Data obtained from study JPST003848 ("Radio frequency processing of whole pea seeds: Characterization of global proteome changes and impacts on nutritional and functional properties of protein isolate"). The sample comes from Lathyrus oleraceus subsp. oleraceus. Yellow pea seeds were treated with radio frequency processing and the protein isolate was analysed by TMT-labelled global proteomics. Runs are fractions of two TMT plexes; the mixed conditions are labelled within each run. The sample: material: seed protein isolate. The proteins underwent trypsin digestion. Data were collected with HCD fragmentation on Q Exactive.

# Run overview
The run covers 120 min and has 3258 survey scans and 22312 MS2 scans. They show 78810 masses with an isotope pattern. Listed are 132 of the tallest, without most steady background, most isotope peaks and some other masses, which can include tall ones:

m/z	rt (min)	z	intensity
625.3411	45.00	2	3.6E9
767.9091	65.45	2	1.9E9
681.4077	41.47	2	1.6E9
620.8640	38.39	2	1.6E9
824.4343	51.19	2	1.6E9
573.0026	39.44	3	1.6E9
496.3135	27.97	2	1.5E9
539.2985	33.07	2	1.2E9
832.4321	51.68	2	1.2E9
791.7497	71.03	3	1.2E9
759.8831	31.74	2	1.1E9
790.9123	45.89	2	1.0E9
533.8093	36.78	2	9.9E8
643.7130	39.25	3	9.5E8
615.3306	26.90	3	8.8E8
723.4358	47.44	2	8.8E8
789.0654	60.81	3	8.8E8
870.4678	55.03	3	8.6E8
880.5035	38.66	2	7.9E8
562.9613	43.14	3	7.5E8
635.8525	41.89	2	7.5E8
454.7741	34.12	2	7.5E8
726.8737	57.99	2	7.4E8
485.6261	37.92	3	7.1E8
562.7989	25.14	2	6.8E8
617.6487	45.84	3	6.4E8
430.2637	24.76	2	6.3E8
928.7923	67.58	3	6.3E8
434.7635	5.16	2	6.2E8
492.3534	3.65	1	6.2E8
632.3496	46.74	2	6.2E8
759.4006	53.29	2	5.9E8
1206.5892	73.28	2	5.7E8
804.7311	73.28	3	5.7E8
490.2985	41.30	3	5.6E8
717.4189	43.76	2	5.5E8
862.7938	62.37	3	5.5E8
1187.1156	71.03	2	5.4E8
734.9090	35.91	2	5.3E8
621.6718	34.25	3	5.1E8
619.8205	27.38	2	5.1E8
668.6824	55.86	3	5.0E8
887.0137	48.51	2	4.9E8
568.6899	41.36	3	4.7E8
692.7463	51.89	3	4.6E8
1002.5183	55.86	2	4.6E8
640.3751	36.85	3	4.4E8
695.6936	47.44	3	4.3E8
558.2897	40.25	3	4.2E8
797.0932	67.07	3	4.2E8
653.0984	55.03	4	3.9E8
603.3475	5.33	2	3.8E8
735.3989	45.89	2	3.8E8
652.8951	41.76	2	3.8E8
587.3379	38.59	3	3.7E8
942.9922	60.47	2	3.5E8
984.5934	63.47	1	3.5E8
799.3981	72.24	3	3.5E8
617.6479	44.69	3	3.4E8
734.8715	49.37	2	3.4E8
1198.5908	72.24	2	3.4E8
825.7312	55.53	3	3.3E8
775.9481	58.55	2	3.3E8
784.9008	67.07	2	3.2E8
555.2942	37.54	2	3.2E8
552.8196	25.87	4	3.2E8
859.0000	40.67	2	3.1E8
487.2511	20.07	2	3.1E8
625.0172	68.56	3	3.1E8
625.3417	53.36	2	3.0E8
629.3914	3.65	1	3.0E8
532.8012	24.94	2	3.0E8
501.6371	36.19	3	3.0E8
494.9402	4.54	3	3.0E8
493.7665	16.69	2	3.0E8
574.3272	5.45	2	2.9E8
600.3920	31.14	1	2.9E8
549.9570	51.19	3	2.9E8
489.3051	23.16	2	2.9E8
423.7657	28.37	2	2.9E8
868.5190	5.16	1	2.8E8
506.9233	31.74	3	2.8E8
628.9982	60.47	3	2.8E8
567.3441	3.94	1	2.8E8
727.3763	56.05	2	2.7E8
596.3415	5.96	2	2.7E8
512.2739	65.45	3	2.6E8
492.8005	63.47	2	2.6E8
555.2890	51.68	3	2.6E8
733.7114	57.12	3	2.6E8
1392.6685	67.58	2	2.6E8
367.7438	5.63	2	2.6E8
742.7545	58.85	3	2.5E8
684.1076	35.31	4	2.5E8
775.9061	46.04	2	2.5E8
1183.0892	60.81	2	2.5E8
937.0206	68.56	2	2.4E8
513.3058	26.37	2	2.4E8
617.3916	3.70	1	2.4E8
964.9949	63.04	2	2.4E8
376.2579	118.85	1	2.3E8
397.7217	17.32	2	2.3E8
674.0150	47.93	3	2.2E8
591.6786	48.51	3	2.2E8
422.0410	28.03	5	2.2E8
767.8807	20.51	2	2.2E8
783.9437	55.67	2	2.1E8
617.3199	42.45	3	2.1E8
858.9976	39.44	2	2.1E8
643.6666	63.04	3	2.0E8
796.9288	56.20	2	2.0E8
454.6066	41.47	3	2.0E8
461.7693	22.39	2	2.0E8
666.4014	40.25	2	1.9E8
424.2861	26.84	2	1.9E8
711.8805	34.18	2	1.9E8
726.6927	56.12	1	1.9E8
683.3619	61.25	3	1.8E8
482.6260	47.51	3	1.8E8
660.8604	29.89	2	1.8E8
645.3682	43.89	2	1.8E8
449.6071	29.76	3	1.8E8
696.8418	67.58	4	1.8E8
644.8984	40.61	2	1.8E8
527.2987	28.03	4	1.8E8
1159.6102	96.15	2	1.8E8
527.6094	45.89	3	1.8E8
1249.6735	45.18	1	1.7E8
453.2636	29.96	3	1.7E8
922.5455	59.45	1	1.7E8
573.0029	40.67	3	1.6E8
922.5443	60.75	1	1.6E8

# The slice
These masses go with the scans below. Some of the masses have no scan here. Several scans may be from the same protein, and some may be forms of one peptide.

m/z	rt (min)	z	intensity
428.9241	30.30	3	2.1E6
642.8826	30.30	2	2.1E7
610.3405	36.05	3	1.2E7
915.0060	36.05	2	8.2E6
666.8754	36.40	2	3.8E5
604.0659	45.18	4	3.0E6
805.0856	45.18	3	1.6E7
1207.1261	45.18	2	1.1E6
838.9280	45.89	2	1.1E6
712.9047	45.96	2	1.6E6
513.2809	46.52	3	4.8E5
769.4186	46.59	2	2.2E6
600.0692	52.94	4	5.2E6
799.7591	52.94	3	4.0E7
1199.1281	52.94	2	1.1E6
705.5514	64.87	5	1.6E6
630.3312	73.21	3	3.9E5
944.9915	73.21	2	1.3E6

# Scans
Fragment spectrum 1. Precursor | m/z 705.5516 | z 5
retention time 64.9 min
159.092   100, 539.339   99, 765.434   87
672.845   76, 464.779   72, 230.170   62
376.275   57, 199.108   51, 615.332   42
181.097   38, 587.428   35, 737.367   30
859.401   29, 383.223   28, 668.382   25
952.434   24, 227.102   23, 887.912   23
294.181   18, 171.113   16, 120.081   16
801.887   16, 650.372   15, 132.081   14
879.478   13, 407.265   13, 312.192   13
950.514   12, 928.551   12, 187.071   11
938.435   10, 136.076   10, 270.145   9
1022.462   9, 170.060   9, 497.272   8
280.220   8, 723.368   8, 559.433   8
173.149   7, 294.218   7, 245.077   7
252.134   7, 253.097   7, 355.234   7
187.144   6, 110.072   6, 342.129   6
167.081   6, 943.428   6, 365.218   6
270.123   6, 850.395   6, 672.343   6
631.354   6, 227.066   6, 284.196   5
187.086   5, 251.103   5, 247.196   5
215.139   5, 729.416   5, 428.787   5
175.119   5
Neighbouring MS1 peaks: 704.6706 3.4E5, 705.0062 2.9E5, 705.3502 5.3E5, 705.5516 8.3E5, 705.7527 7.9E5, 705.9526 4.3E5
Match: [+229.1629]-K[+229.1629]PEDWDDEEDGEWTAPTIANPEYK[+229.1629] at M+1
Estimated confidence: almost certain
From: Calreticulin (KIW84_064128, A0A9D4WAS3)
Peaks accounted for:
159.092 Imm-W
539.339 y2
765.434 y4
672.845 b7++
464.779 b4++
230.170 whole tag
376.275 y1
199.108 internal PT
615.332 b6++
181.097 internal PT-H2O
587.428 b1
737.367 b8++
859.401 b10++
383.223 y4++
668.382 y3
952.434 b12++
227.102 internal PE
887.912 b11++
294.181 internal PTI-H2O
171.113 internal PT-CO
801.887 b9++
650.372 y3-H2O
879.478 y5
407.265 b3++
312.192 internal PTI
950.514 y6
928.551 b4
187.071 internal GE
136.076 Imm-Y
270.145 internal TAP
497.272 internal PTIAN
559.433 a1
294.218 b1++
245.077 internal ED
252.134 internal TAP-H2O
187.144 internal TI-CO
342.129 internal PED
943.428 b12-H2O++
850.395 b10-H2O++
631.354 y9++
227.066 internal ED-H2O
215.139 internal TI

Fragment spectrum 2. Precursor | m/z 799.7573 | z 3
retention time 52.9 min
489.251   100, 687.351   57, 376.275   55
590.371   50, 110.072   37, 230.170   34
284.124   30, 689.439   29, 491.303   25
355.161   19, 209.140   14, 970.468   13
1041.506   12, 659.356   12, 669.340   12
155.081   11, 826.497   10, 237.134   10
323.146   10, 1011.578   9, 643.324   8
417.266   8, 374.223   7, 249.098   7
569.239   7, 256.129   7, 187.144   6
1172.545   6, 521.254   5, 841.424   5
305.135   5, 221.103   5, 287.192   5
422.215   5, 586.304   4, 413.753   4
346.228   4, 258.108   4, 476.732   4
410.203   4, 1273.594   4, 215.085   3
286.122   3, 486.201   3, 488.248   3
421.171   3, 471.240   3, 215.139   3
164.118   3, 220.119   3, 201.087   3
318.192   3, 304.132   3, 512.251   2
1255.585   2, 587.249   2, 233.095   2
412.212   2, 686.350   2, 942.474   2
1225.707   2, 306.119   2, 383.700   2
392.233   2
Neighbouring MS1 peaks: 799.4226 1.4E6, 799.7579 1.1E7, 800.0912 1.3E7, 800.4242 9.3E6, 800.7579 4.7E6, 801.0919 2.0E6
Match: [+229.1629]-GSDPTPGEAMTIGQHVVDK[+229.1629]
Estimated confidence: almost certain
From: Oil body-associated protein 2A (KIW84_015179, A0A9D5BQ22)
Peaks accounted for:
489.251 b3
687.351 b5
376.275 y1
590.371 y3
110.072 Imm-H
230.170 whole tag
284.124 internal PGE
689.439 y4
491.303 y2
355.161 internal PGEA
209.140 internal HV-CO
970.468 b8
1041.506 b9
659.356 a5
669.340 b5-H2O
155.081 internal PG
826.497 y5
237.134 internal HV
323.146 internal GQH
1011.578 y7
374.223 b2
256.129 internal TPG
187.144 internal TI-CO
1172.545 b10
841.424 b7
287.192 b1
422.215 internal GQHV
586.304 b4
413.753 y5++
346.228 a2
258.108 internal GEA
1273.594 b11
215.085 internal MT-H2O
286.122 internal AMT-H2O
486.201 internal PGEAM
471.240 b3-H2O
215.139 internal TI
201.087 internal EA
304.132 internal AMT
1255.585 b11-H2O
587.249 internal PGEAMT
233.095 internal MT
942.474 a8
1225.707 y9

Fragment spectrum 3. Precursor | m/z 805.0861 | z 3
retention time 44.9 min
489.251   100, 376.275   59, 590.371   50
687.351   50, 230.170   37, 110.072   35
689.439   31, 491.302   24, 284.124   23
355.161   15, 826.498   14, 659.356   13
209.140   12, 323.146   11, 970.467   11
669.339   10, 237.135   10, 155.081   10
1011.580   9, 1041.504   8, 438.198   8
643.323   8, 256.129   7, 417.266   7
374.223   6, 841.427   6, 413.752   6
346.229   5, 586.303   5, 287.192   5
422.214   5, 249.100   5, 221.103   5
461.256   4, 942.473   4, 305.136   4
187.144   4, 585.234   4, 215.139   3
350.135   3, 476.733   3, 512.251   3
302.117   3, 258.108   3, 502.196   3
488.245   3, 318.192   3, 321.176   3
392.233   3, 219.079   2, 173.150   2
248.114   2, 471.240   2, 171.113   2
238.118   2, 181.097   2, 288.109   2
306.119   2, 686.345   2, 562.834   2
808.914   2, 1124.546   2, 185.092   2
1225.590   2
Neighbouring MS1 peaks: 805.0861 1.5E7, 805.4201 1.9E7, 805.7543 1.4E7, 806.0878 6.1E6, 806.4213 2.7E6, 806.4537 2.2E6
Compared with scan 2, this peptide measures about 15.99 Da heavier. Shared peaks include scan 2's b9, y1, y2, y3, y4, y5, y5++ and y7.
Match: [+229.1629]-GSDPTPGEAM[+15.9949]TIGQHVVDK[+229.1629]
Estimated confidence: almost certain
From: Oil body-associated protein 2A (KIW84_015179, A0A9D5BQ22)
Peaks accounted for:
489.251 b3
376.275 y1
590.371 y3
687.351 b5
230.170 whole tag
110.072 Imm-H
689.439 y4
491.302 y2
284.124 internal PGE
355.161 internal PGEA
826.498 y5
659.356 a5
209.140 internal HV-CO
323.146 internal GQH
970.467 b8
669.339 b5-H2O
237.135 internal HV
155.081 internal PG
1011.580 y7
1041.504 b9
256.129 internal TPG
374.223 b2
841.427 b7
413.752 y5++
346.229 a2
586.303 b4
287.192 b1
422.214 internal GQHV
461.256 a3
942.473 a8
187.144 internal TI-CO
215.139 internal TI
258.108 internal GEA
502.196 internal PGEAM[+15.9949]
219.079 internal AM[+15.9949]
471.240 b3-H2O
171.113 internal IG
238.118 internal TPG-H2O
562.834 y8++
1124.546 b10-CH4SO
1225.590 b11-CH4SO

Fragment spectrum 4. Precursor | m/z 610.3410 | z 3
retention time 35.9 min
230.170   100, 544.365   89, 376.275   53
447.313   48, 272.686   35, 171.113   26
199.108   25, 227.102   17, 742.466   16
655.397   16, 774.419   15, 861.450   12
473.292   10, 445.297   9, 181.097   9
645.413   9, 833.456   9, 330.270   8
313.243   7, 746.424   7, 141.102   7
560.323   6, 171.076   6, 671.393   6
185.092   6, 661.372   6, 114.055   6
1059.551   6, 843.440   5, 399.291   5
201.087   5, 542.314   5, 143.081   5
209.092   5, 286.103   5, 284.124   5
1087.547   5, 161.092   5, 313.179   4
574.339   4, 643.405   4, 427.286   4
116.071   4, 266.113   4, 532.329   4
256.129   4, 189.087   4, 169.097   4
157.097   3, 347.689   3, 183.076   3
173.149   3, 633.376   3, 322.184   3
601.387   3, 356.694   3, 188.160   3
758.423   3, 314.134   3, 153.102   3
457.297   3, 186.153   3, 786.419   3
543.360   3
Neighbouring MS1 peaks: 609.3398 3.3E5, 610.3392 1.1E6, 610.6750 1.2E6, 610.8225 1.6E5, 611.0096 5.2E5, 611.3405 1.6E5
Match: [+42.0106]-ASTDK[+229.1629]SPEPTPAK[+229.1629]
Estimated confidence: almost certain
From: Oil body-associated protein 2A (KIW84_015179, A0A9D5BQ22)
Peaks accounted for:
230.170 whole tag
544.365 y3
376.275 y1
447.313 y2
272.686 y3++
171.113 internal PT-CO
199.108 internal PT
227.102 internal PE
742.466 y5
774.419 b5
861.450 b6
473.292 internal DK[+229.1629]
445.297 internal K[+229.1629]S
181.097 internal PT-H2O
645.413 y4
833.456 a6
746.424 a5
141.102 internal PA-CO
560.323 internal DK[+229.1629]S
171.076 internal ST-H2O
671.393 internal K[+229.1629]SPE
185.092 internal SP
661.372 internal STDK[+229.1629]
114.055 b1
1059.551 a8
843.440 b6-H2O
201.087 b2
542.314 internal DK[+229.1629]S-H2O
209.092 internal PE-H2O
284.124 b3-H2O
1087.547 b8
161.092 internal ST-CO
574.339 internal TDK[+229.1629]
427.286 internal K[+229.1629]S-H2O
189.087 internal ST
169.097 internal PA
157.097 internal SP-CO
183.076 b2-H2O
314.134 internal SPE

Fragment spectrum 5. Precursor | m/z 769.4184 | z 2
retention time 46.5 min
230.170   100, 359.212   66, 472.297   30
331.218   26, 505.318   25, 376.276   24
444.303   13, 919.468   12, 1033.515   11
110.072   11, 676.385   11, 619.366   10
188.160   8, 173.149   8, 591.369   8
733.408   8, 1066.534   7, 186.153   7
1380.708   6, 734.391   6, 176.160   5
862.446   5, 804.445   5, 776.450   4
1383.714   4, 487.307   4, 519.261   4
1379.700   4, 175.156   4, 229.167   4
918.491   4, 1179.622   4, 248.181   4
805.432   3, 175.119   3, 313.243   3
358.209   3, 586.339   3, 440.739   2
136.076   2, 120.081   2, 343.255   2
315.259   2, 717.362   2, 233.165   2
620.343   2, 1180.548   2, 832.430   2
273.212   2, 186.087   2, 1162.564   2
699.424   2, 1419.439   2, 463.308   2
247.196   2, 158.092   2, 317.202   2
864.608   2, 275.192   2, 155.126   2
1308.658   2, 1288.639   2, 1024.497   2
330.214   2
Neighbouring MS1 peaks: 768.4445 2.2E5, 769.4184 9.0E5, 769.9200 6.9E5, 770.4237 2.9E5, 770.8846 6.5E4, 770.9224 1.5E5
Match: [+229.1629]-ELFGGANDEK[+229.1629]
Estimated confidence: almost certain
From: Eukaryotic translation initiation factor 3 30 kDa subunit (KIW84_013395, A0A9D5BJY4)
Peaks accounted for:
230.170 whole tag
359.212 b1
472.297 b2
331.218 a1
505.318 y2
376.276 y1
444.303 a2
919.468 y7
1033.515 b8
676.385 b4
619.366 b3
591.369 a3
733.408 b5
1066.534 y8
734.391 y4
862.446 y6
804.445 b6
776.450 a6
487.307 y2-H2O
918.491 b7
1179.622 y9
805.432 y5
120.081 Imm-F
717.362 y4-NH3
620.343 y3
186.087 internal AN
1162.564 b9
158.092 internal AN-CO

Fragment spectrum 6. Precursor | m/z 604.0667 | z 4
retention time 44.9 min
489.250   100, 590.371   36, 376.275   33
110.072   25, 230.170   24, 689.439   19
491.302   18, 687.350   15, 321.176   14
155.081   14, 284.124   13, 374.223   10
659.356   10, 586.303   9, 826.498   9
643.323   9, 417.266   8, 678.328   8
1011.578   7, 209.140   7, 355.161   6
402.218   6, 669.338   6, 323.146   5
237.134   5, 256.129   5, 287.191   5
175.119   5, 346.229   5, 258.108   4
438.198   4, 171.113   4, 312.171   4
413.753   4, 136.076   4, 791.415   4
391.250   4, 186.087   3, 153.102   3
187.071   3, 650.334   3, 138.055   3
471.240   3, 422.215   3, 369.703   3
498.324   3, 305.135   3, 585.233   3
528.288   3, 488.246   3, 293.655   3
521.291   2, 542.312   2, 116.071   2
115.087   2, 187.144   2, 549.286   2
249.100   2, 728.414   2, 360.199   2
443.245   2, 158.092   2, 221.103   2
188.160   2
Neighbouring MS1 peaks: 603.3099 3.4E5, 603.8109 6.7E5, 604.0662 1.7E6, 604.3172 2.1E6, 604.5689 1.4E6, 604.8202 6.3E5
The same neutral mass as scan 3, in a different charge state and at about the same time. The peaks in common include scan 3's b5, y1, y2, y3, y4, y5, y5++ and y7.
Match: [+229.1629]-GSDPTPGEAM[+15.9949]TIGQHVVDK[+229.1629]
Estimated confidence: almost certain
From: Oil body-associated protein 2A (KIW84_015179, A0A9D5BQ22)
Peaks accounted for:
489.250 b3
590.371 y3
376.275 y1
110.072 Imm-H
230.170 whole tag
689.439 y4
491.302 y2
687.350 b5
155.081 internal PG
284.124 internal PGE
374.223 b2
659.356 a5
586.303 b4
826.498 y5
1011.578 y7
209.140 internal HV-CO
355.161 internal PGEA
669.338 b5-H2O
323.146 internal GQH
237.134 internal HV
256.129 internal TPG
287.191 b1
346.229 a2
258.108 internal GEA
171.113 internal IG
413.753 y5++
186.087 internal GQ
187.071 internal GE
471.240 b3-H2O
422.215 internal GQHV
158.092 internal GQ-CO

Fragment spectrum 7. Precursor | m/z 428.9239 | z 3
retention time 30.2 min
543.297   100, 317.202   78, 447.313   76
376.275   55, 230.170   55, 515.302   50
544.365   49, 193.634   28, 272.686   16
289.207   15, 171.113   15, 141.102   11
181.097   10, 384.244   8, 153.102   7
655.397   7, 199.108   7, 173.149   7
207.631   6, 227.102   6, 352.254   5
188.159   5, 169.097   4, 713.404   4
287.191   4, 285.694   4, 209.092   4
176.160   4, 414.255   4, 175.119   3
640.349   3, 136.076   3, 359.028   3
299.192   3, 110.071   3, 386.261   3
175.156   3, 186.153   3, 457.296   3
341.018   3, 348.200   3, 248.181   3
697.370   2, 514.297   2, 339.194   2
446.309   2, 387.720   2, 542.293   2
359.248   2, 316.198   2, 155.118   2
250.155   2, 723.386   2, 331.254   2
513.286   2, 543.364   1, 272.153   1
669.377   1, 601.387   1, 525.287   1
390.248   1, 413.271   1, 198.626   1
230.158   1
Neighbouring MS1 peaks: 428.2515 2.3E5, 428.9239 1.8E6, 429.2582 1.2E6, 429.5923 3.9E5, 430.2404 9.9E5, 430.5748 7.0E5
Compared with scan 4, the neutral mass is about 544.25 Da lighter. Shared peaks include scan 4's y1, y2, y3 and y3++. Shifted by that mass: that scan's b6 to 317.202 (b1 here), b8 to 543.297 (b3 here).
Match: [+229.1629]-SPEPTPAK[+229.1629]
Estimated confidence: almost certain
From: Oil body-associated protein 2A (KIW84_015179, A0A9D5BQ22)
Peaks accounted for:
543.297 b3
317.202 b1
447.313 y2
376.275 y1
230.170 whole tag
515.302 a3
544.365 y3
272.686 y3++
289.207 a1
171.113 internal PT-CO
141.102 internal PA-CO
181.097 internal PT-H2O
199.108 internal PT
227.102 internal PE
169.097 internal PA
209.092 internal PE-H2O
414.255 b2
640.349 b4
386.261 a2
359.248 y1-NH3
723.386 b5-H2O
525.287 b3-H2O

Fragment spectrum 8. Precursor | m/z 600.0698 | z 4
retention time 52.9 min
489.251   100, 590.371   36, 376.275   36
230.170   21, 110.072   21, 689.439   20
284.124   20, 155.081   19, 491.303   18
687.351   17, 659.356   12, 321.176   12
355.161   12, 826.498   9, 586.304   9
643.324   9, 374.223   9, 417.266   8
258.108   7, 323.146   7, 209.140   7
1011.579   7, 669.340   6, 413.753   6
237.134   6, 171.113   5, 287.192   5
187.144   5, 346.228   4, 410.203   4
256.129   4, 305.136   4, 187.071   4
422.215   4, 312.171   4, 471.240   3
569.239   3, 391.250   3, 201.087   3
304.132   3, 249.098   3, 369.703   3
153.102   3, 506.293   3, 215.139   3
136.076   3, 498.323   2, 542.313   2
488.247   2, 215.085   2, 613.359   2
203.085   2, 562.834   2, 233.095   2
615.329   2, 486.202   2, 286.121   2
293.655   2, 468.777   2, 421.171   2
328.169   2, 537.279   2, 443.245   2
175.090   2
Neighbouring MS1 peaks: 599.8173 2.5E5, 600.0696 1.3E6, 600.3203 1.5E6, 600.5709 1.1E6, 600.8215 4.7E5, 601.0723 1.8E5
Same neutral mass as scan 2, at another charge and at about the same time. Recurring here: scan 2's b5, y1, y2, y3, y4, y5, y5++ and y7.
Match: [+229.1629]-GSDPTPGEAMTIGQHVVDK[+229.1629]
Estimated confidence: almost certain
From: Oil body-associated protein 2A (KIW84_015179, A0A9D5BQ22)
Peaks accounted for:
489.251 b3
590.371 y3
376.275 y1
230.170 whole tag
110.072 Imm-H
689.439 y4
284.124 internal PGE
155.081 internal PG
491.303 y2
687.351 b5
659.356 a5
355.161 internal PGEA
826.498 y5
586.304 b4
374.223 b2
258.108 internal GEA
323.146 internal GQH
209.140 internal HV-CO
1011.579 y7
669.340 b5-H2O
413.753 y5++
237.134 internal HV
171.113 internal IG
287.192 b1
187.144 internal TI-CO
346.228 a2
256.129 internal TPG
187.071 internal GE
422.215 internal GQHV
471.240 b3-H2O
201.087 internal EA
304.132 internal AMT
506.293 y7++
215.139 internal TI
215.085 internal MT-H2O
613.359 y9++
203.085 internal AM
562.834 y8++
233.095 internal MT
486.202 internal PGEAM
286.121 internal AMT-H2O
468.777 y6-H2O++
175.090 internal AM-CO

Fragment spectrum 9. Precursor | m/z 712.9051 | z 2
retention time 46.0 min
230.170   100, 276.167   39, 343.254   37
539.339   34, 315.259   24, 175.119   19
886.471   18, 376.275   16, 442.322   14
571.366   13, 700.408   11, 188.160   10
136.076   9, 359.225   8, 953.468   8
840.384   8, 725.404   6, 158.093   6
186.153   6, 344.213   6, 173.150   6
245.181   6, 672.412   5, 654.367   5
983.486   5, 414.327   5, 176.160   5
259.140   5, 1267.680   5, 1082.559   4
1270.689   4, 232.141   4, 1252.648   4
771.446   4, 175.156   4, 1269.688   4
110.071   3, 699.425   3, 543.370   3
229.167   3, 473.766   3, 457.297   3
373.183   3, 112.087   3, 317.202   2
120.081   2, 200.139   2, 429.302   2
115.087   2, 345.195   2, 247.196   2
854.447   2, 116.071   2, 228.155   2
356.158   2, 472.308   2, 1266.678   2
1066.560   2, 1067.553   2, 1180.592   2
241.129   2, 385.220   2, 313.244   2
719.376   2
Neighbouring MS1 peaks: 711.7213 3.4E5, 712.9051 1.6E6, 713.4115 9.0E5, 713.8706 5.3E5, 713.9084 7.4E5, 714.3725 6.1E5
Match: [+229.1629]-LVEEADYK[+229.1629]
Estimated confidence: almost certain
From: Eukaryotic translation initiation factor 3 30 kDa subunit (KIW84_013395, A0A9D5BJY4)
Peaks accounted for:
230.170 whole tag
343.254 b1
539.339 y2
315.259 a1
886.471 b6
376.275 y1
442.322 b2
571.366 b3
700.408 b4
136.076 Imm-Y
725.404 y4
672.412 a4
654.367 y3
983.486 y6
414.327 a2
1082.559 y7
771.446 b5
543.370 a3
854.447 y5

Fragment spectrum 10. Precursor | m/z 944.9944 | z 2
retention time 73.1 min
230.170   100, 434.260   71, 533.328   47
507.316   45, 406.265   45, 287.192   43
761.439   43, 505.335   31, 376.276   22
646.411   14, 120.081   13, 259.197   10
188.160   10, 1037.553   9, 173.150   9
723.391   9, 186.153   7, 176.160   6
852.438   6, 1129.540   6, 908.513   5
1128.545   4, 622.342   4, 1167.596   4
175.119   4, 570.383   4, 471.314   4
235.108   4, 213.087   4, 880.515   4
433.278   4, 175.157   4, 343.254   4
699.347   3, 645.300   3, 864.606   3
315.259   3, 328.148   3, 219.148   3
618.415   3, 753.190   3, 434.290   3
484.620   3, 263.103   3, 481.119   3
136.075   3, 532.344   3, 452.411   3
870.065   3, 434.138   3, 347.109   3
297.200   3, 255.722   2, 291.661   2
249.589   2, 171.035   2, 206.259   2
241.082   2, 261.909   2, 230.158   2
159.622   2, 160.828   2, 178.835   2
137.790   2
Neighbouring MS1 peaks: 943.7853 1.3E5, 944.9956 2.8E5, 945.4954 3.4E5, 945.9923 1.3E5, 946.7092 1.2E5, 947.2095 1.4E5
Match: [+229.1629]-GFVIDFEETDMK[+229.1629]
Estimated confidence: almost certain
From: Oil body-associated protein 2A (KIW84_015179, A0A9D5BQ22)
Peaks accounted for:
230.170 whole tag
434.260 b2
533.328 b3
507.316 y2
406.265 a2
287.192 b1
761.439 b5
505.335 a3
376.276 y1
646.411 b4
120.081 Imm-F
259.197 a1
1037.553 b7
723.391 y4
852.438 y5
1129.540 y7 13C
908.513 b6
1128.545 y7
622.342 y3
235.108 internal DF-CO
880.515 a6
618.415 a4
263.103 internal DF

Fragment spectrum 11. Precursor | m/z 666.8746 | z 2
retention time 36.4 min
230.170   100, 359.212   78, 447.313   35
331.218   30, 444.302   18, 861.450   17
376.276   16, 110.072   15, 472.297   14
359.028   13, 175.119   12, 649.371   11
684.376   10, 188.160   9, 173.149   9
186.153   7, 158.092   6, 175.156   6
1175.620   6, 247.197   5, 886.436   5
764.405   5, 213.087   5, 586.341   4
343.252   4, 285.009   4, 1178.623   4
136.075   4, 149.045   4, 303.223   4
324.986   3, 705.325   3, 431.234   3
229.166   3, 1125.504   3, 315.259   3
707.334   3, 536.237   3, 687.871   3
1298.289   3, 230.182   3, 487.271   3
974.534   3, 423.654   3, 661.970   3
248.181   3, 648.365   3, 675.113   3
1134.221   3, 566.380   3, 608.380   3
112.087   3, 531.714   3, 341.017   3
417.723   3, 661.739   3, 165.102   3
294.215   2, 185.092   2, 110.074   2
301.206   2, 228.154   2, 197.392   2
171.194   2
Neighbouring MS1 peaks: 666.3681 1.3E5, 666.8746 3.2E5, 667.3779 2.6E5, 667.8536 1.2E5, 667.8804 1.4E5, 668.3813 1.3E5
Match: [+229.1629]-EIPDSDAK[+229.1629]
Estimated confidence: almost certain
From: Calreticulin (KIW84_064128, A0A9D4WAS3)
Peaks accounted for:
230.170 whole tag
359.212 b1
447.313 y2
331.218 a1
444.302 a2
861.450 y6
376.276 y1
472.297 b2
649.371 y4
684.376 b4
886.436 b6
764.405 y5
213.087 internal PD
974.534 y7
185.092 internal PD-CO

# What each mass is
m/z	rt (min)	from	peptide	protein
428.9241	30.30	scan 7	[+229.1629]-SPEPTPAK[+229.1629]	Oil body-associated protein 2A (A0A9D5BQ22)
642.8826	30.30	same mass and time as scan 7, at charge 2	[+229.1629]-SPEPTPAK[+229.1629]	Oil body-associated protein 2A (A0A9D5BQ22)
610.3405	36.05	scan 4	[+42.0106]-ASTDK[+229.1629]SPEPTPAK[+229.1629]	Oil body-associated protein 2A (A0A9D5BQ22)
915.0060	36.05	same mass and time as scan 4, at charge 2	[+42.0106]-ASTDK[+229.1629]SPEPTPAK[+229.1629]	Oil body-associated protein 2A (A0A9D5BQ22)
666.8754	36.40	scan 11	[+229.1629]-EIPDSDAK[+229.1629]	Calreticulin (A0A9D4WAS3)
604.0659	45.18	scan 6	[+229.1629]-GSDPTPGEAM[+15.9949]TIGQHVVDK[+229.1629]	Oil body-associated protein 2A (A0A9D5BQ22)
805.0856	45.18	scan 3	[+229.1629]-GSDPTPGEAM[+15.9949]TIGQHVVDK[+229.1629]	Oil body-associated protein 2A (A0A9D5BQ22)
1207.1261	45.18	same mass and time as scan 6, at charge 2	[+229.1629]-GSDPTPGEAM[+15.9949]TIGQHVVDK[+229.1629]	Oil body-associated protein 2A (A0A9D5BQ22)
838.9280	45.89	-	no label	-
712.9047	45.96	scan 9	[+229.1629]-LVEEADYK[+229.1629]	Eukaryotic translation initiation factor 3 30 kDa subunit (A0A9D5BJY4)
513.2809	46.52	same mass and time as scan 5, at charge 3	[+229.1629]-ELFGGANDEK[+229.1629]	Eukaryotic translation initiation factor 3 30 kDa subunit (A0A9D5BJY4)
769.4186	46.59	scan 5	[+229.1629]-ELFGGANDEK[+229.1629]	Eukaryotic translation initiation factor 3 30 kDa subunit (A0A9D5BJY4)
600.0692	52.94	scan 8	[+229.1629]-GSDPTPGEAMTIGQHVVDK[+229.1629]	Oil body-associated protein 2A (A0A9D5BQ22)
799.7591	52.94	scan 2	[+229.1629]-GSDPTPGEAMTIGQHVVDK[+229.1629]	Oil body-associated protein 2A (A0A9D5BQ22)
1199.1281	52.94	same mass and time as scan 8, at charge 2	[+229.1629]-GSDPTPGEAMTIGQHVVDK[+229.1629]	Oil body-associated protein 2A (A0A9D5BQ22)
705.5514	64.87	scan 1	[+229.1629]-K[+229.1629]PEDWDDEEDGEWTAPTIANPEYK[+229.1629] at M+1	Calreticulin (A0A9D4WAS3)
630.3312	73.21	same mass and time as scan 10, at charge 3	[+229.1629]-GFVIDFEETDMK[+229.1629]	Oil body-associated protein 2A (A0A9D5BQ22)
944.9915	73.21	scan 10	[+229.1629]-GFVIDFEETDMK[+229.1629]	Oil body-associated protein 2A (A0A9D5BQ22)

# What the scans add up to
- Scans 1 and 11: 2 peptides of Calreticulin (KIW84_064128, A0A9D4WAS3). These scans cover residues 247-278 of its 419 residues.
- Scans 2, 3, 4, 6, 7, 8 and 10: 4 peptides of Oil body-associated protein 2A (KIW84_015179, A0A9D5BQ22). These scans cover residues 2-33 and 229-240 of its 246 residues.
- Scans 5 and 9: 2 peptides of Eukaryotic translation initiation factor 3 30 kDa subunit (KIW84_013395, A0A9D5BJY4). These scans cover residues 160-167 and 171-180 of its 218 residues.